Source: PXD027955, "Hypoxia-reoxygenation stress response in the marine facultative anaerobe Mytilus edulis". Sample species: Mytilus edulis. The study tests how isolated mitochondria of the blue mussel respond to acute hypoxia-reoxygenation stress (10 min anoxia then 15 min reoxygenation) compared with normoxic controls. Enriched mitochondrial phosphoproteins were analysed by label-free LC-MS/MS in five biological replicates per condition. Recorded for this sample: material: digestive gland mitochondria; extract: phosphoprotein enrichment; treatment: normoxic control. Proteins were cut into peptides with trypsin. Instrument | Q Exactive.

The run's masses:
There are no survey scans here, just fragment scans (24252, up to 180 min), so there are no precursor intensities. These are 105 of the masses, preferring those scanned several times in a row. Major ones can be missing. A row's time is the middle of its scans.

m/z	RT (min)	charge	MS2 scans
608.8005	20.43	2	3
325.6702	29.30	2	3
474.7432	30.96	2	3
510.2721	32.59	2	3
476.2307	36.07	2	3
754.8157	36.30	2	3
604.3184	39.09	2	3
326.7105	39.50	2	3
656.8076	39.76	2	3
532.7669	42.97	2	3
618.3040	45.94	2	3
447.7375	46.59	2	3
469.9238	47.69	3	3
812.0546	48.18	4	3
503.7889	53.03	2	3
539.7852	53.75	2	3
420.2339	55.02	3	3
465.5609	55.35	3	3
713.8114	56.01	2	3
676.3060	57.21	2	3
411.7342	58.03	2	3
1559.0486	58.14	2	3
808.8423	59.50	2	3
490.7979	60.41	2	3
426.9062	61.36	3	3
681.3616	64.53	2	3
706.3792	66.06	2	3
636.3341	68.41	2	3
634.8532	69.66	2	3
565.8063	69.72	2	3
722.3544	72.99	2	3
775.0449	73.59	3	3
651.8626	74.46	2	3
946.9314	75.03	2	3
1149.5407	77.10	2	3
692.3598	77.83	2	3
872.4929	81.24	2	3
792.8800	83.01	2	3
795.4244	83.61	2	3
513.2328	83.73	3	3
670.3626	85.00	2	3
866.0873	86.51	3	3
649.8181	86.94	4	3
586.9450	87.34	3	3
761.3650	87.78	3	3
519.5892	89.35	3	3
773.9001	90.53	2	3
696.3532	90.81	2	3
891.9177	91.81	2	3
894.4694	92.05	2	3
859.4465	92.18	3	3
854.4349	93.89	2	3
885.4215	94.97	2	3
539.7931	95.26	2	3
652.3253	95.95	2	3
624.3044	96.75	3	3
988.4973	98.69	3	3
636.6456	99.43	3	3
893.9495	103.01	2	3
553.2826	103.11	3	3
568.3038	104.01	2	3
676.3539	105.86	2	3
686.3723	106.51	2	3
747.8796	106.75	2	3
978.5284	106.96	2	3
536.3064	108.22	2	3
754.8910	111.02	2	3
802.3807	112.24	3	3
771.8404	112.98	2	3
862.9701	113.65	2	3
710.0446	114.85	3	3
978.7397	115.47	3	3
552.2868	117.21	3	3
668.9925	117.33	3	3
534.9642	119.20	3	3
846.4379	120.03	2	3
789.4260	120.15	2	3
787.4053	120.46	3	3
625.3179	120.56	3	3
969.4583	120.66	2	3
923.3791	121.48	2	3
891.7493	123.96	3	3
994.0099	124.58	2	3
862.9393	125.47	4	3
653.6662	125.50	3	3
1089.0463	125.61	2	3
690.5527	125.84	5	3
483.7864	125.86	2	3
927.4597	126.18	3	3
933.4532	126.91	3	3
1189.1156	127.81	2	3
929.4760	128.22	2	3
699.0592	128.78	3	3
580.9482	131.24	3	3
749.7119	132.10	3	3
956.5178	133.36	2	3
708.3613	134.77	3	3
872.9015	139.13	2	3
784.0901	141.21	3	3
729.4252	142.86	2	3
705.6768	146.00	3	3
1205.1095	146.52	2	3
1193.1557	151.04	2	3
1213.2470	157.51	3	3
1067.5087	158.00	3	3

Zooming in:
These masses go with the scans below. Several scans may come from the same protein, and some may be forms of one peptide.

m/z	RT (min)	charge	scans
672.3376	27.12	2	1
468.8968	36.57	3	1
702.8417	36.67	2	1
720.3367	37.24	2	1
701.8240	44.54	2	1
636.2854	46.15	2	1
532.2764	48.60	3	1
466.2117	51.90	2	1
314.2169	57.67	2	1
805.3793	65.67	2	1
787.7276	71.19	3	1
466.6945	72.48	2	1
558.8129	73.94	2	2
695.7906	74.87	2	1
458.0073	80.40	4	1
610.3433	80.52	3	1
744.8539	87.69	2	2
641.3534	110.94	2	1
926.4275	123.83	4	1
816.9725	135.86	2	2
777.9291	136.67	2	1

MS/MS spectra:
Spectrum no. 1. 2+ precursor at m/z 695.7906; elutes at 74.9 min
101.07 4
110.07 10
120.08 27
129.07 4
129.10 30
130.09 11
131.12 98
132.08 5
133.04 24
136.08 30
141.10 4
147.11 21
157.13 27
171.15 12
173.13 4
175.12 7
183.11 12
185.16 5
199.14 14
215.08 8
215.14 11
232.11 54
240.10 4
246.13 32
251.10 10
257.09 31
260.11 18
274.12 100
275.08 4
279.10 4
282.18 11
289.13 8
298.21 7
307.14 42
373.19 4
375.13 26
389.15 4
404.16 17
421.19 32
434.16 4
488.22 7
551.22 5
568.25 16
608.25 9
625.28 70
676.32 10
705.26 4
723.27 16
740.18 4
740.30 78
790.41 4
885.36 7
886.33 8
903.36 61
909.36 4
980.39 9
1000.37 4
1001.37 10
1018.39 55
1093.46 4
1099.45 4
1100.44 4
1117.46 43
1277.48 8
Call: LC(+57.02)VDYN(+0.98)GFNC(+57.02)K
Conf.: 99%
Close rivals: none found
Fragment annotation:
imm F	120.08
y1-H2O	129.10
y1-NH3	130.09
imm C(cam)	133.04
imm Y	136.08
y1	147.11
internal C(+57.02)V-CO	232.11
a2	246.13
internal DY-CO	251.10
internal C(+57.02)V	260.11
b2	274.12
internal NC(+57.02)	275.08
internal DY	279.10
y2-H2O	289.13
y2	307.14
b3	373.19
internal C(+57.02)VD	375.13
y3-NH3	404.16
y3	421.19
internal N(+0.98)GFN	434.16
b4	488.22
y4-NH3	551.22
y4	568.25
y5-NH3	608.25
y5	625.28
y6-NH3	723.27
y6	740.30
y7-NH3	886.33
y7	903.36
y8-NH3	1001.37
y8	1018.39
y9-H2O	1099.45
y9-NH3	1100.44
y9	1117.46
y10	1277.48

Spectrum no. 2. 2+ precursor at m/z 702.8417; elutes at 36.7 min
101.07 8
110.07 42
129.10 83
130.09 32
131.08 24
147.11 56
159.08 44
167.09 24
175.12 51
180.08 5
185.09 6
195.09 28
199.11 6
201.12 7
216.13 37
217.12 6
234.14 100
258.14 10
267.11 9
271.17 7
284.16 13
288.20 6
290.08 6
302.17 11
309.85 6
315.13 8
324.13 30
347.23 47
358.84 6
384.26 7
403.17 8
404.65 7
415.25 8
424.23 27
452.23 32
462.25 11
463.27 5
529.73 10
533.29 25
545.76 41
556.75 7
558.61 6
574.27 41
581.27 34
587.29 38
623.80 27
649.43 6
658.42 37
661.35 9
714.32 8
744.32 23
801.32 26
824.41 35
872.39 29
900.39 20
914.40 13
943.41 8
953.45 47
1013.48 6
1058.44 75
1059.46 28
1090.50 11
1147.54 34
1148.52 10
Call: SAVGHEYQADLSK
Conf.: 99%
Close rivals: none found
Fragment annotation:
imm Q	101.07
imm H	110.07
y1-H2O	129.10
y1-NH3	130.09
a2	131.08
y1	147.11
b2	159.08
internal GH-CO	167.09
internal GH	195.09
internal LS	201.12
y2-H2O	216.13
y2-NH3	217.12
y2	234.14
b3	258.14
internal HE	267.11
internal QAD	315.13
internal GHE	324.13
y3	347.23
a5	424.23
b5	452.23
y4	462.25
b10++	529.73
y5	533.29
y9++	545.76
y10++	574.27
b6	581.27
y11++	623.80
y6	661.35
b7	744.32
y7	824.41
b8	872.39
y8	953.45
b10	1058.44
y9	1090.50
y10	1147.54

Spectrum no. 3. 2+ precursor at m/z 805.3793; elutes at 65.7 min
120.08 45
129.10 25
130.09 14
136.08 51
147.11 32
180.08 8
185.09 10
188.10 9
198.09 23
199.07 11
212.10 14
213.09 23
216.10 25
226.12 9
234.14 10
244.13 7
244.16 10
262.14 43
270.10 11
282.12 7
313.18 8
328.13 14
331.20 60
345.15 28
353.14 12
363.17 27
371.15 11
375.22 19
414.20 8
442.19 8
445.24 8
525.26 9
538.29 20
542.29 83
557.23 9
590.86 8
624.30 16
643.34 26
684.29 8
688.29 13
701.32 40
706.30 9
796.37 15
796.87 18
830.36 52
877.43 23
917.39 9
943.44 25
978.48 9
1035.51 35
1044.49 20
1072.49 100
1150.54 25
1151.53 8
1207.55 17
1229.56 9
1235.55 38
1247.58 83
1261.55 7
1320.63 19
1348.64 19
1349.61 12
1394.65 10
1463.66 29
Call: QSFPDGTAYTPNPSK
Conf.: 99%
Close rivals: none found
Fragment annotation:
imm F	120.08
y1-H2O	129.10
y1-NH3	130.09
imm Y	136.08
y1	147.11
internal PS	185.09
a2	188.10
b2-H2O	198.09
b2-NH3	199.07
internal PN	212.10
internal PD	213.09
b2	216.10
y2	234.14
y3-H2O	313.18
y3	331.20
b3-H2O	345.15
b3	363.17
internal PDGT	371.15
internal PDGTA	442.19
y4	445.24
y5-NH3	525.26
y5	542.29
b5-H2O	557.23
y12++	624.30
y6	643.34
precursor-H2O++	796.37
precursor-NH3++	796.87
y8	877.43
y9	978.48
y10	1035.51
y11	1150.54
y12-H2O	1229.56
y12	1247.58
b12-H2O	1261.55
y13	1394.65

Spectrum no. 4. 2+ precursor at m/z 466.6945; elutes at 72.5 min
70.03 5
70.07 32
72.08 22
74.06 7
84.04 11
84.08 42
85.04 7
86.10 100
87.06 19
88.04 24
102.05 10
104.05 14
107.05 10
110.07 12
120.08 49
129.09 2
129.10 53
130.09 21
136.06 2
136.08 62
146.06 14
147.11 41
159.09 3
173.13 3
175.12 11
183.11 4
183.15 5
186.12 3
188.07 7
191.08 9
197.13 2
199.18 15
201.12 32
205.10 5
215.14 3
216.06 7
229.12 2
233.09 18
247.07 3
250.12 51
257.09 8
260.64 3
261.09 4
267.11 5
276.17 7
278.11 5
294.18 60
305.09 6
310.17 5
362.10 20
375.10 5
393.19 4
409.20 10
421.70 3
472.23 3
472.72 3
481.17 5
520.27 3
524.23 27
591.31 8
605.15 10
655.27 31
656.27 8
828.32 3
Call: NYMDDFK
Conf.: 99%
Close rivals: none found
Fragment annotation:
imm K-NH3	84.08
a1	87.06
imm D	88.04
imm M	104.05
imm F	120.08
y1-H2O	129.10
y1-NH3	130.09
imm Y	136.08
y1	147.11
internal MD	247.07
a2	250.12
b2-NH3	261.09
y2-H2O	276.17
b2	278.11
y2	294.18
internal MDD	362.10
y3	409.20
y4	524.23
y5	655.27

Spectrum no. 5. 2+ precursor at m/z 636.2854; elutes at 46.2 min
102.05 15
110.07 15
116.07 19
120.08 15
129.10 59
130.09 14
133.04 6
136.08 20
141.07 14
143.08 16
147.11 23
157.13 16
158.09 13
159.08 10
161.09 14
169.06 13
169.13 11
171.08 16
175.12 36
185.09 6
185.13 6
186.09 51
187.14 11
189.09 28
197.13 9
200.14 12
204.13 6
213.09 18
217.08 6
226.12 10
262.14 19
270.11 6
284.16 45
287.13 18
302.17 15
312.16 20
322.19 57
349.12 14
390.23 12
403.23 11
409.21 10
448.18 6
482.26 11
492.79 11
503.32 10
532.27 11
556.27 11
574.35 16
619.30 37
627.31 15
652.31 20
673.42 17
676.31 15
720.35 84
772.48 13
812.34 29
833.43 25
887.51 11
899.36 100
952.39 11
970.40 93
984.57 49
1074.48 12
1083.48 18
Call: STIASC(+57.02)SQDFR
Conf.: 99%
Close rivals: none found
Fragment annotation:
imm F	120.08
imm C(cam)	133.04
y1-NH3	158.09
a2	161.09
b2-H2O	171.08
y1	175.12
b2	189.09
b3-H2O	284.16
b3	302.17
y2	322.19
y5	652.31
y6	812.34
y7	899.36
y8-H2O	952.39
y8	970.40
y9	1083.48

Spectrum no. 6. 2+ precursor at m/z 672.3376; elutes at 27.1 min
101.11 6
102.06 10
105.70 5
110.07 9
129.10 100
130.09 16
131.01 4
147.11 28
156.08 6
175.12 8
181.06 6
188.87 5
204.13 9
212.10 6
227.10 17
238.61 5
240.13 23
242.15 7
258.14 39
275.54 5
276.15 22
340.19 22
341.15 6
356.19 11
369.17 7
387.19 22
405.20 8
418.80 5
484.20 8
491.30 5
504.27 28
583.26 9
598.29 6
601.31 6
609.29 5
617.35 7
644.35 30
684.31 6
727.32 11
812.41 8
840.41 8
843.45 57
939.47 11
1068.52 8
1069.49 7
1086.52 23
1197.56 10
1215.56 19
Call: KEENPEIVEEK
Conf.: 99%
Close rivals: none found
Fragment annotation:
a1	101.11
imm E	102.06
y1-H2O	129.10
y1-NH3	130.09
y1	147.11
internal NP	212.10
internal PE	227.10
b2-H2O	240.13
b2	258.14
y2	276.15
internal PEI	340.19
internal ENP	341.15
b3-H2O	369.17
b3	387.19
y3	405.20
b4-NH3	484.20
y4	504.27
b5	598.29
y5	617.35
b6	727.32
a7	812.41
b7	840.41
y7	843.45
b8	939.47
b9	1068.52
y9-NH3	1069.49
y9	1086.52
b10	1197.56
y10	1215.56

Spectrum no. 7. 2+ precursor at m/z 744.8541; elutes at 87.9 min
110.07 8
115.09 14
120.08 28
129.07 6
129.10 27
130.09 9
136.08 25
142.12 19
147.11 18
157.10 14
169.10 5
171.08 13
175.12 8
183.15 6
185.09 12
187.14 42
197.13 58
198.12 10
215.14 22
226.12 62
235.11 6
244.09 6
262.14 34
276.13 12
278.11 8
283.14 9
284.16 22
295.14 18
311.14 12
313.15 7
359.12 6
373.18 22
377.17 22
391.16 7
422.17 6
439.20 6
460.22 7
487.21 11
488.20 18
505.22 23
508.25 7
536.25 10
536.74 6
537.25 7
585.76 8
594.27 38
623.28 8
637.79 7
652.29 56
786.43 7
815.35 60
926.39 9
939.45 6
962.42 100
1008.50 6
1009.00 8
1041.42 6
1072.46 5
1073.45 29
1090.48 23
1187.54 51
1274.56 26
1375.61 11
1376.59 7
Call: ITSPQFYFQDDK
Conf.: 99%
Close rivals: none found
Fragment annotation:
imm F	120.08
y1-H2O	129.10
y1-NH3	130.09
imm Y	136.08
y1	147.11
internal SP-CO	157.10
internal SP	185.09
a2	187.14
b2-H2O	197.13
internal PQ-CO	198.12
b2	215.14
internal PQ	226.12
internal QD	244.09
y2	262.14
internal QF	276.13
internal FY-CO	283.14
b3-H2O	284.16
internal SPQ-H2O	295.14
internal FY	311.14
internal SPQ	313.15
internal QDD	359.12
internal PQF	373.18
y3	377.17
internal FQD	391.16
internal QFY	439.20
internal SPQF	460.22
y4-H2O	487.21
y4-NH3	488.20
y4	505.22
internal PQFY	536.25
y8-H2O++	536.74
y8-H2O++ isotope	537.25
y9-NH3++	585.76
y9++	594.27
y10++	637.79
y5	652.29
y6	815.35
y7	962.42
y8-NH3	1073.45
y8	1090.48
y9	1187.54
y10	1274.56
y11	1375.61

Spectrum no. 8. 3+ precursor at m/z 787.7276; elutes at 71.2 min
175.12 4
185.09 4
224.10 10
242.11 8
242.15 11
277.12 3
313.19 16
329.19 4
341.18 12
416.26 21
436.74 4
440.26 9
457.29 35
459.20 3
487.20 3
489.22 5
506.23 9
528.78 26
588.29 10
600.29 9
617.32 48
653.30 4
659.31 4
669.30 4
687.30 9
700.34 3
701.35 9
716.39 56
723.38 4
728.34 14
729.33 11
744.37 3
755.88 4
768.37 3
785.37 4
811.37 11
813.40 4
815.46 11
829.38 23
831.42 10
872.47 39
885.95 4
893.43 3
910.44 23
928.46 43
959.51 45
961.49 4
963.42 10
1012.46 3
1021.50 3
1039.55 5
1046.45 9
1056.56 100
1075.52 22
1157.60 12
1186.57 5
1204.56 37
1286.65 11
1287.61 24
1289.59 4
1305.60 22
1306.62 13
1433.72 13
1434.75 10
Call: AAVYADHTVFETPSGVVC(+57.02)PGRK
Conf.: 98%
Close rivals: none found
Fragment annotation:
internal PS	185.09
internal PSG-H2O	224.10
internal PSG	242.11
b3	242.15
internal FE	277.12
internal PSGV	341.18
y8++	436.74
y4-NH3	440.26
y4	457.29
y10++	528.78
y5-NH3	600.29
y5	617.32
a7	700.34
y6	716.39
b7	728.34
b8-H2O	811.37
y7	815.46
b8	829.38
y8	872.47
y16++	885.95
b9-H2O	910.44
b9	928.46
y9	959.51
y10	1056.56
b10	1075.52
y11	1157.60
b11	1204.56
y12	1286.65
b12-H2O	1287.61
y13	1433.72

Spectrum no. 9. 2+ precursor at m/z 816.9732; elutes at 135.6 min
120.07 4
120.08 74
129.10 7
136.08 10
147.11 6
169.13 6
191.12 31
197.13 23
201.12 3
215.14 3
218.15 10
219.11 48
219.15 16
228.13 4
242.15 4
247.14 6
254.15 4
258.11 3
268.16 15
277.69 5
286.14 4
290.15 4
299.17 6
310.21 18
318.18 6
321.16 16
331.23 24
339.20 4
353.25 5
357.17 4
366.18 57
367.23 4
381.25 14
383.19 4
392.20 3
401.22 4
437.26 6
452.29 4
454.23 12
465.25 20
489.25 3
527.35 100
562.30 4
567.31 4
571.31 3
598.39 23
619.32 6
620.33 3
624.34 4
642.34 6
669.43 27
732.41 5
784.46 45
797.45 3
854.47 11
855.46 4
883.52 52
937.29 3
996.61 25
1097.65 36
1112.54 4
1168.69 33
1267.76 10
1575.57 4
Call: AFFVATLVDAAPVLAK
Conf.: 99%
Close rivals: none found
Fragment annotation:
imm F	120.08
y1-H2O	129.10
y1	147.11
internal PV-CO	169.13
a2	191.12
internal PV	197.13
y2-NH3	201.12
internal TL	215.14
y2	218.15
b2	219.11
internal FV-CO	219.15
internal FV	247.14
internal DAA	258.11
internal APV	268.16
internal VDA	286.14
internal PVL	310.21
internal FVA	318.18
y3	331.23
internal AAPV	339.20
internal VDAA	357.17
b3	366.18
internal APVL	381.25
a4	437.26
b4	465.25
y5	527.35
y6	598.39
b6-H2O	619.32
y7	669.43
b7-H2O	732.41
y8	784.46
y9	883.52
y10	996.61
y11	1097.65
y12	1168.69
y13	1267.76

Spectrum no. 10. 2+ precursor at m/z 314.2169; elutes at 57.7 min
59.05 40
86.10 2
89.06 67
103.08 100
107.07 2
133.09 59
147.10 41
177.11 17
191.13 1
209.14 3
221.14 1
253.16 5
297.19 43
Call: unknown

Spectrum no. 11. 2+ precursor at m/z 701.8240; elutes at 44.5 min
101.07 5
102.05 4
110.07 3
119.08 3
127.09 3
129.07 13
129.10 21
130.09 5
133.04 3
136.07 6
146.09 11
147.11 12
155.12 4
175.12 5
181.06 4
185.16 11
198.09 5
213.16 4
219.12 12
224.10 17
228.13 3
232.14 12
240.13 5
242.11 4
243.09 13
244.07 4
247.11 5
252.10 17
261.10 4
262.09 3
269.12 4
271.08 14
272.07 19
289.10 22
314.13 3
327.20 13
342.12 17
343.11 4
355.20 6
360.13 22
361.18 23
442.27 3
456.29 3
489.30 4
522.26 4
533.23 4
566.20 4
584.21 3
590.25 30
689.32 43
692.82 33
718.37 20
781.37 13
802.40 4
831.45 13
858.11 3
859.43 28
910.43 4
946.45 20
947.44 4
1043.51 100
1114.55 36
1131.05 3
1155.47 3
Call: QC(+57.02)APSGIVGGDEGR
Conf.: 99%
Close rivals: none found
Fragment annotation:
a1	101.07
imm E	102.05
imm C(cam)	133.04
y1	175.12
internal IV-CO	185.16
internal IV	213.16
internal PSG-H2O	224.10
y2	232.14
internal PSG	242.11
a2	261.10
b2-H2O	271.08
b2-NH3	272.07
b2	289.10
internal GIVG	327.20
b3-H2O	342.12
b3-NH3	343.11
internal PSGI	355.20
b3	360.13
y3	361.18
y11++	522.26
y5	533.23
b6-NH3	584.21
y6	590.25
y7	689.32
precursor-H2O++	692.82
y8	802.40
y9	859.43
y10	946.45
y11	1043.51
y12	1114.55

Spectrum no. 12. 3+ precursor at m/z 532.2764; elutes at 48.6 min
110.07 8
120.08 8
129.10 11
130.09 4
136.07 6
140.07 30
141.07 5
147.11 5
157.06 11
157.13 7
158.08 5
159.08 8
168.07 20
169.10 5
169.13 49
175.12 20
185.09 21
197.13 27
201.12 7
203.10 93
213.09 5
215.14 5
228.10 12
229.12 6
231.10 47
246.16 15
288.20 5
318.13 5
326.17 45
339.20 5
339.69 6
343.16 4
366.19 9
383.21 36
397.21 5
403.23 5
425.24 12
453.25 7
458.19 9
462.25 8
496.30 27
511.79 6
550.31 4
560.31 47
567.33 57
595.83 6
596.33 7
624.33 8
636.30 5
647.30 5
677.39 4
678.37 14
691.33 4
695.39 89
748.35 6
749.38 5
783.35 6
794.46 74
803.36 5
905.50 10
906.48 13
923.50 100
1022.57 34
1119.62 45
Call: TESSAPVEVQAIHAR
Conf.: 75%
Close rivals: other (confidence 25%)
Fragment annotation:
imm H	110.07
internal SA-H2O	141.07
internal SA	159.08
internal AP	169.10
internal PV-CO	169.13
y1	175.12
internal PV	197.13
internal VE-CO	201.12
a2	203.10
b2-H2O	213.09
internal VE	229.12
b2	231.10
y2	246.16
b3	318.13
internal PVE	326.17
y6-NH3++	339.69
internal SSAP	343.16
y3-NH3	366.19
y3	383.21
internal APVE	397.21
internal PVEV	425.24
y8-H2O++	453.25
b5-H2O	458.19
y8++	462.25
y4	496.30
y9++	511.79
y5-NH3	550.31
y10++	560.31
y5	567.33
y11++	595.83
y11++ isotope	596.33
internal PVEVQA	624.33
y6-NH3	678.37
y6	695.39
b8-H2O	783.35
y7	794.46
y8-H2O	905.50
y8-NH3	906.48
y8	923.50
y9	1022.57
y10	1119.62

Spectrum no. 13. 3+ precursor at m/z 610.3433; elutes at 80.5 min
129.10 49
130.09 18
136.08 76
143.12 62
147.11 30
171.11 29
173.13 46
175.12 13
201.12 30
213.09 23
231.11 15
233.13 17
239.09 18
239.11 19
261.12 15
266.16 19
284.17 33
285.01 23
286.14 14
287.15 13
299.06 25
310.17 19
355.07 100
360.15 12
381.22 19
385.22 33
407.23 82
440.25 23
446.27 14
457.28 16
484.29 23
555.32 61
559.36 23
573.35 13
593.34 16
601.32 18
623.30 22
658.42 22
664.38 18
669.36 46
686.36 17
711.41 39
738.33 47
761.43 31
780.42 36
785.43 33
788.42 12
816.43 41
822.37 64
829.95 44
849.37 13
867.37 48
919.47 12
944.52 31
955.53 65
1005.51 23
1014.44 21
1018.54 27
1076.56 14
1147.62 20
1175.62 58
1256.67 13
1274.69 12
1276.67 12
Call: GLVFRPIGDYGVAVTHK
Conf.: 99%
Close rivals: none found
Fragment annotation:
y1-H2O	129.10
y1-NH3	130.09
imm Y	136.08
a2	143.12
y1	147.11
b2	171.11
y2-H2O	266.16
y2	284.17
internal IGD	286.14
y3	385.22
y4	484.29
y5	555.32
b5	573.35
y7	711.41
y14++	780.42
y15++	829.95
b9	955.53
a11	1147.62
b11	1175.62
y12	1256.67
b12	1274.69

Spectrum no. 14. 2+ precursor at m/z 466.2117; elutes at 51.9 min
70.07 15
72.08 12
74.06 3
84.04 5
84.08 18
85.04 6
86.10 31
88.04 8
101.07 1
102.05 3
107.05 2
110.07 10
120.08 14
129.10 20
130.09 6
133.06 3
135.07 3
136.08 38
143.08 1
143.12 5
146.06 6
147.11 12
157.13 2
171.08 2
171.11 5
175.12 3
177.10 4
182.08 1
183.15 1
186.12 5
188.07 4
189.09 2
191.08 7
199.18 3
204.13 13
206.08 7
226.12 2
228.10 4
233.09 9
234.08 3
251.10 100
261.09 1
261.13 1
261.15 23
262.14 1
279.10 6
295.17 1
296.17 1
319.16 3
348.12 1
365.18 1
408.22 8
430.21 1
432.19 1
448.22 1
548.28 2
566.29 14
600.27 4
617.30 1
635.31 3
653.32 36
Call: DYSTGFGGK
Conf.: 99%
Close rivals: none found
Fragment annotation:
imm T	74.06
imm K-NH3	84.08
a1	88.04
imm F	120.08
y1-H2O	129.10
y1-NH3	130.09
imm Y	136.08
y1	147.11
internal ST-H2O	171.08
y2-H2O	186.12
internal ST	189.09
y2	204.13
a2	251.10
b2-H2O	261.09
y3	261.15
b2	279.10
b3-H2O	348.12
y4	408.22
y5-NH3	448.22
y6-H2O	548.28
y6	566.29
y7-H2O	635.31
y7	653.32

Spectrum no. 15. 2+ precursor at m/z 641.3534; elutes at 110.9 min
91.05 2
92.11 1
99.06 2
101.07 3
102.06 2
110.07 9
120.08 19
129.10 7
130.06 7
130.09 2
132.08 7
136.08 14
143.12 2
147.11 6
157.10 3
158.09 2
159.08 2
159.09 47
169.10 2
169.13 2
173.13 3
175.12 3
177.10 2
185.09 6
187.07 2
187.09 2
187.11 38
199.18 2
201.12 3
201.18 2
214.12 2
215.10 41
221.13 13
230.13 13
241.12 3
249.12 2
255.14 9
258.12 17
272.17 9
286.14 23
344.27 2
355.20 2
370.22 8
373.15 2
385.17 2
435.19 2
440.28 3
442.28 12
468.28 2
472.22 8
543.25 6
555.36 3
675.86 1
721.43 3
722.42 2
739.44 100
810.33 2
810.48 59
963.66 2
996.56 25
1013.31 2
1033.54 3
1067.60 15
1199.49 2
Call: DVAWAPSIGLPR
Conf.: 99%
Close rivals: none found
Fragment annotation:
internal PS-CO	157.10
y1-NH3	158.09
imm W	159.09
internal AP	169.10
internal SI-CO	173.13
y1	175.12
internal PS	185.09
a2	187.11
internal SI	201.12
b2	215.10
internal AW-CO	230.13
y2-NH3	255.14
internal AW	258.12
y2	272.17
b3	286.14
internal PSIG	355.20
y7++	370.22
y4	442.28
internal PSIGL	468.28
b4	472.22
b5	543.25
y5	555.36
y7-H2O	721.43
y7-NH3	722.42
y7	739.44
y8	810.48
y9	996.56
y10	1067.60

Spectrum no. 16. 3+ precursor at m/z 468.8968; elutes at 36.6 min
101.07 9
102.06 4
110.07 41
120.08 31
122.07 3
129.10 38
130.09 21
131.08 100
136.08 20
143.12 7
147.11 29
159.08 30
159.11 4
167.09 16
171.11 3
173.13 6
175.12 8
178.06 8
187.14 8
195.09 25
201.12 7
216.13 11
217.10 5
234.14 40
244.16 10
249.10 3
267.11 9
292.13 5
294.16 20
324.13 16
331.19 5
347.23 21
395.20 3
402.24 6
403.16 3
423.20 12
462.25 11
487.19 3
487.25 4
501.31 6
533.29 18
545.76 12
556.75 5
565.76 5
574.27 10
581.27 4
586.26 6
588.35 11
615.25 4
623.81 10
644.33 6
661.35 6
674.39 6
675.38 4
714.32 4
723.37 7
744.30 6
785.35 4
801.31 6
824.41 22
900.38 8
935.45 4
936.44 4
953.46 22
Same neutral mass as scan 2, at another charge and at about the same time. The peaks in common include scan 2's y4, y5, y6, y7, y8, y9++, y10++ and y11++.
Call: SAVGHEYQADLSK
Conf.: 99%
Close rivals: none found
Fragment annotation:
imm Q	101.07
imm E	102.06
imm H	110.07
y1-H2O	129.10
y1-NH3	130.09
a2	131.08
imm Y	136.08
internal AV-CO	143.12
y1	147.11
b2	159.08
internal GH-CO	167.09
internal AV	171.11
internal LS-CO	173.13
internal GH	195.09
internal LS	201.12
y2-H2O	216.13
y2	234.14
internal HE-H2O	249.10
internal HE	267.11
internal YQ	292.13
internal VGH	294.16
internal GHE	324.13
y3	347.23
internal VGHE	423.20
y4	462.25
internal GHEY	487.19
y5	533.29
y9++	545.76
y10-NH3++	565.76
y10++	574.27
b6	581.27
y11++	623.81
y6	661.35
y7	824.41
y8-H2O	935.45
y8-H2O isotope	936.44
y8	953.46

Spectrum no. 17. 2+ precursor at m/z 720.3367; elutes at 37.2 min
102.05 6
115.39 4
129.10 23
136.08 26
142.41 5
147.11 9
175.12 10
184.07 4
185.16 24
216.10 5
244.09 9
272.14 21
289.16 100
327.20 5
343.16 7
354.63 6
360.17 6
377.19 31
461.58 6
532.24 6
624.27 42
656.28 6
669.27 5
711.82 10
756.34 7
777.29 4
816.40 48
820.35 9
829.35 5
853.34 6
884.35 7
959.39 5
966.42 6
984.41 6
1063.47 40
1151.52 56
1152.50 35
Call: YGRPLNDGYDNR
Conf.: 99%
Close rivals: none found
Fragment annotation:
imm Y	136.08
y1	175.12
y2-NH3	272.14
y2	289.16
internal LND	343.16
b3-NH3	360.17
b3	377.19
y9++	532.24
y5	624.27
precursor-NH3++	711.82
b7	816.40
y7	853.34
y8	966.42
y9	1063.47
b10	1151.52

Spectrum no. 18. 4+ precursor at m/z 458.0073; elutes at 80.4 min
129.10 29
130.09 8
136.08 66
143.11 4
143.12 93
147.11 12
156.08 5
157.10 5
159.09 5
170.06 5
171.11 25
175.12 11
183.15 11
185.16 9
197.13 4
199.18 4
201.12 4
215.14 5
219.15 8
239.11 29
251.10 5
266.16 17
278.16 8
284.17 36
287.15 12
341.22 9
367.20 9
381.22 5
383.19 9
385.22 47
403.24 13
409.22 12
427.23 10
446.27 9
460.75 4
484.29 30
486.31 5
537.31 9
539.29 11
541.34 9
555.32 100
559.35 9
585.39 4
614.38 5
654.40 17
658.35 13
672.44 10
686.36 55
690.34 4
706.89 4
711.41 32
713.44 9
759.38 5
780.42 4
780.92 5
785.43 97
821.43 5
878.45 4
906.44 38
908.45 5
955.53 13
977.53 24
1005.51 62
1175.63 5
Same neutral mass as scan 13, at another charge and at about the same time. Recurring here: scan 13's b11, y1, y2, y3, y4, y5, y7 and y14++.
Call: GLVFRPIGDYGVAVTHK
Conf.: 99%
Close rivals: none found
Fragment annotation:
y1-H2O	129.10
y1-NH3	130.09
imm Y	136.08
a2	143.12
y1	147.11
internal GV	157.10
b2	171.11
internal VT	201.12
internal TH	239.11
y2-H2O	266.16
y5++	278.16
y2	284.17
y3-H2O	367.20
internal PIGD	383.19
y3	385.22
internal VFR	403.24
internal AVTH	409.22
y4	484.29
y5-H2O	537.31
y5	555.32
y6	654.40
y13++	706.89
y7	711.41
y14++	780.42
y14++ isotope	780.92
y15-NH3++	821.43
b9	955.53
b11	1175.63

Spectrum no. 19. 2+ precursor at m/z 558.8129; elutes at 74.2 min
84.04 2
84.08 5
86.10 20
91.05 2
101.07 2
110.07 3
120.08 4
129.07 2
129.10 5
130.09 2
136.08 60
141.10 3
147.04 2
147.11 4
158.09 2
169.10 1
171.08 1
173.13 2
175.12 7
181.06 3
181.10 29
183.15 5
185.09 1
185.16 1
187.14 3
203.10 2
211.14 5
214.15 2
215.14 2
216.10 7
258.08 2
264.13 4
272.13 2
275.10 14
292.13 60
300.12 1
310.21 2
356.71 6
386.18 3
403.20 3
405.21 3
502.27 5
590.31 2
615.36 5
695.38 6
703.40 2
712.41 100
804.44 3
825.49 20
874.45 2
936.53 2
Call: YQIPLVNNR
Conf.: 99%
Close rivals: none found
Fragment annotation:
imm Q-NH3	84.04
imm L/I	86.10
imm Q	101.07
imm Y	136.08
y1-NH3	158.09
y1	175.12
internal IP-CO	183.15
internal IP	211.14
a2	264.13
y2-NH3	272.13
b2-NH3	275.10
b2	292.13
internal PLV	310.21
y6++	356.71
y3-NH3	386.18
y3	403.20
b3	405.21
y6-NH3	695.38
y6	712.41
y7	825.49
y8-NH3	936.53

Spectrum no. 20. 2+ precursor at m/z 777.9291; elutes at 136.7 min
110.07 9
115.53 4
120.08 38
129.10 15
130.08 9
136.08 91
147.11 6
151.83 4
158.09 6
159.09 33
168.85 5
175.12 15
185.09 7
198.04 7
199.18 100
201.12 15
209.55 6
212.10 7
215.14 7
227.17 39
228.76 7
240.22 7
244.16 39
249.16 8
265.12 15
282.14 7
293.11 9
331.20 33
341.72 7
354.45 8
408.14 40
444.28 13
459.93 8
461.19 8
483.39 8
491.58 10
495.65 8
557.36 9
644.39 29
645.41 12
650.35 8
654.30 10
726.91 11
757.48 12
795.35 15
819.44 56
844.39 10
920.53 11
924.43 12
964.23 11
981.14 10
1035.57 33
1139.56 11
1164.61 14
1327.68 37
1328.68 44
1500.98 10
Call: LIYEDYISILSPK as its M+1 isotope
Conf.: 99%
Close rivals: none found
Fragment annotation:
y1-H2O	129.10
y1-NH3	130.08
imm Y	136.08
y1	147.11
internal SP	185.09
a2	199.18
internal IS	201.12
b2	227.17
y2	244.16
internal YE-CO	265.12
internal YE	293.11
y3	331.20
internal YED	408.14
y4	444.28
y5	557.36
y6	644.39
y7	757.48
y8	920.53
y9	1035.57
y10	1164.61
y11	1327.68
y11 isotope	1328.68

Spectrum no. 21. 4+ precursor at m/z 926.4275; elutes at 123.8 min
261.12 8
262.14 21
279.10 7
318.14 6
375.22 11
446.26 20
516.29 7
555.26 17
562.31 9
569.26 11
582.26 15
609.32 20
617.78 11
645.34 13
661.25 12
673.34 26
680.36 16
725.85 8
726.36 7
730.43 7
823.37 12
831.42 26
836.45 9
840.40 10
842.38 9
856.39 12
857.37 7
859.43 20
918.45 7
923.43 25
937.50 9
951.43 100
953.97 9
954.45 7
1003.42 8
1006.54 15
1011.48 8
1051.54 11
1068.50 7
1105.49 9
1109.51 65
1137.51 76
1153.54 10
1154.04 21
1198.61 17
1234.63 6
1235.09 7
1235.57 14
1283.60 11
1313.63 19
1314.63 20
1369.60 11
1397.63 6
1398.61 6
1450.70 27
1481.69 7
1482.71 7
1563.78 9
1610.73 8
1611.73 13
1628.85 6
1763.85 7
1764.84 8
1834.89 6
Call: YDFRPSGQWPYGNNDAAAEIHDFNTGVAYAIDK
Conf.: 99%
Close rivals: none found
Fragment annotation:
internal PY	261.12
y2	262.14
b2	279.10
internal PYG	318.14
y3	375.22
y4	446.26
b9++	569.26
b4	582.26
y5	609.32
b10++	617.78
internal PYGNND	661.25
y6	680.36
y13++	725.85
b7	823.37
y8	836.45
a8	923.43
y9	937.50
b8	951.43
y10	1051.54
a9	1109.51
b9	1137.51
y22++	1153.54
y22++ isotope	1154.04
y11	1198.61
y24++	1283.60
y12	1313.63
y12 isotope	1314.63
b11	1397.63
y13	1450.70
y14	1563.78
y16	1763.85
y16 isotope	1764.84
y17	1834.89

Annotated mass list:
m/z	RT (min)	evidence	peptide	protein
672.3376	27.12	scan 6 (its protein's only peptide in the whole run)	KEENPEIVEEK	RGS (A0A8S3QPX9) (rests on one peptide)
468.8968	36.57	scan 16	SAVGHEYQADLSK	CTTN (A0A8S3QNT9)
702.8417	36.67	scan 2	SAVGHEYQADLSK	CTTN (A0A8S3QNT9)
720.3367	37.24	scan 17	YGRPLNDGYDNR	Uncharacterized protein (A0A8S3RHM0)
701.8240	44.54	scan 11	QC(+57.02)APSGIVGGDEGR	UPAR/Ly6 domain-containing protein qvr (A0A8S3S9U9)
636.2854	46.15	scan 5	STIASC(+57.02)SQDFR	Protein SEC13 homolog (A0A8S3RND2)
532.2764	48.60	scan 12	TESSAPVEVQAIHAR (uncertain)	-
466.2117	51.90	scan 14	DYSTGFGGK	CTTN (A0A8S3QNT9)
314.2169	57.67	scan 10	not assigned	-
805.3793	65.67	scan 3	QSFPDGTAYTPNPSK	Apple domain-containing protein (A0A8S3UQX7)
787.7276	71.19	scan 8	AAVYADHTVFETPSGVVC(+57.02)PGRK	Apple domain-containing protein (A0A8S3UQX7)
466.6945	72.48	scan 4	NYMDDFK	Apple domain-containing protein (A0A8S3UQX7)
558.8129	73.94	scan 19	YQIPLVNNR	Apple domain-containing protein (A0A8S3UQX7)
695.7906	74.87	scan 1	LC(+57.02)VDYN(+0.98)GFNC(+57.02)K	Apple domain-containing protein (A0A8S3UQX7)
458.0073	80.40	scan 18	GLVFRPIGDYGVAVTHK	Uncharacterized protein (A0A8S3RHM0)
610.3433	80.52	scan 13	GLVFRPIGDYGVAVTHK	Uncharacterized protein (A0A8S3RHM0)
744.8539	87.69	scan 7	ITSPQFYFQDDK	Apple domain-containing protein (A0A8S3UQX7)
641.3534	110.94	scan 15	DVAWAPSIGLPR	Protein SEC13 homolog (A0A8S3RND2)
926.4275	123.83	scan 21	YDFRPSGQWPYGNNDAAAEIHDFNTGVAYAIDK	Apple domain-containing protein (A0A8S3UQX7)
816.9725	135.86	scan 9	AFFVATLVDAAPVLAK	Apple domain-containing protein (A0A8S3UQX7)
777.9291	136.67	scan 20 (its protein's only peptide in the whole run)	LIYEDYISILSPK as its M+1 isotope	RGS (A0A8S3QPX9) (rests on one peptide)

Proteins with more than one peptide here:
- Scans 1, 3, 4, 7, 8, 9, 19 and 21: 8 peptides of Apple domain-containing protein (MEDL_58046, A0A8S3UQX7). These scans cover residues 61-82, 122-154, 344-371, 619-629, 667-673, 678-686 and 746-760 of its 823 residues.
- Scans 2, 14 and 16: 2 peptides of CTTN (MEDL_12100, A0A8S3QNT9). These scans cover residues 124-136 and 179-187 of its 441 residues.
- Scans 5 and 15: 2 peptides of Protein SEC13 homolog (MEDL_20818, A0A8S3RND2). These scans cover residues 214-236 of its 313 residues.
- Scans 6 and 20: 2 peptides of RGS (MEDL_11788, A0A8S3QPX9). These scans cover residues 158-168 and 171-183 of its 242 residues.
- Scans 13, 17 and 18: 2 peptides of Uncharacterized protein (MEDL_20850, A0A8S3RHM0). These scans cover residues 110-126 and 162-173 of its 385 residues.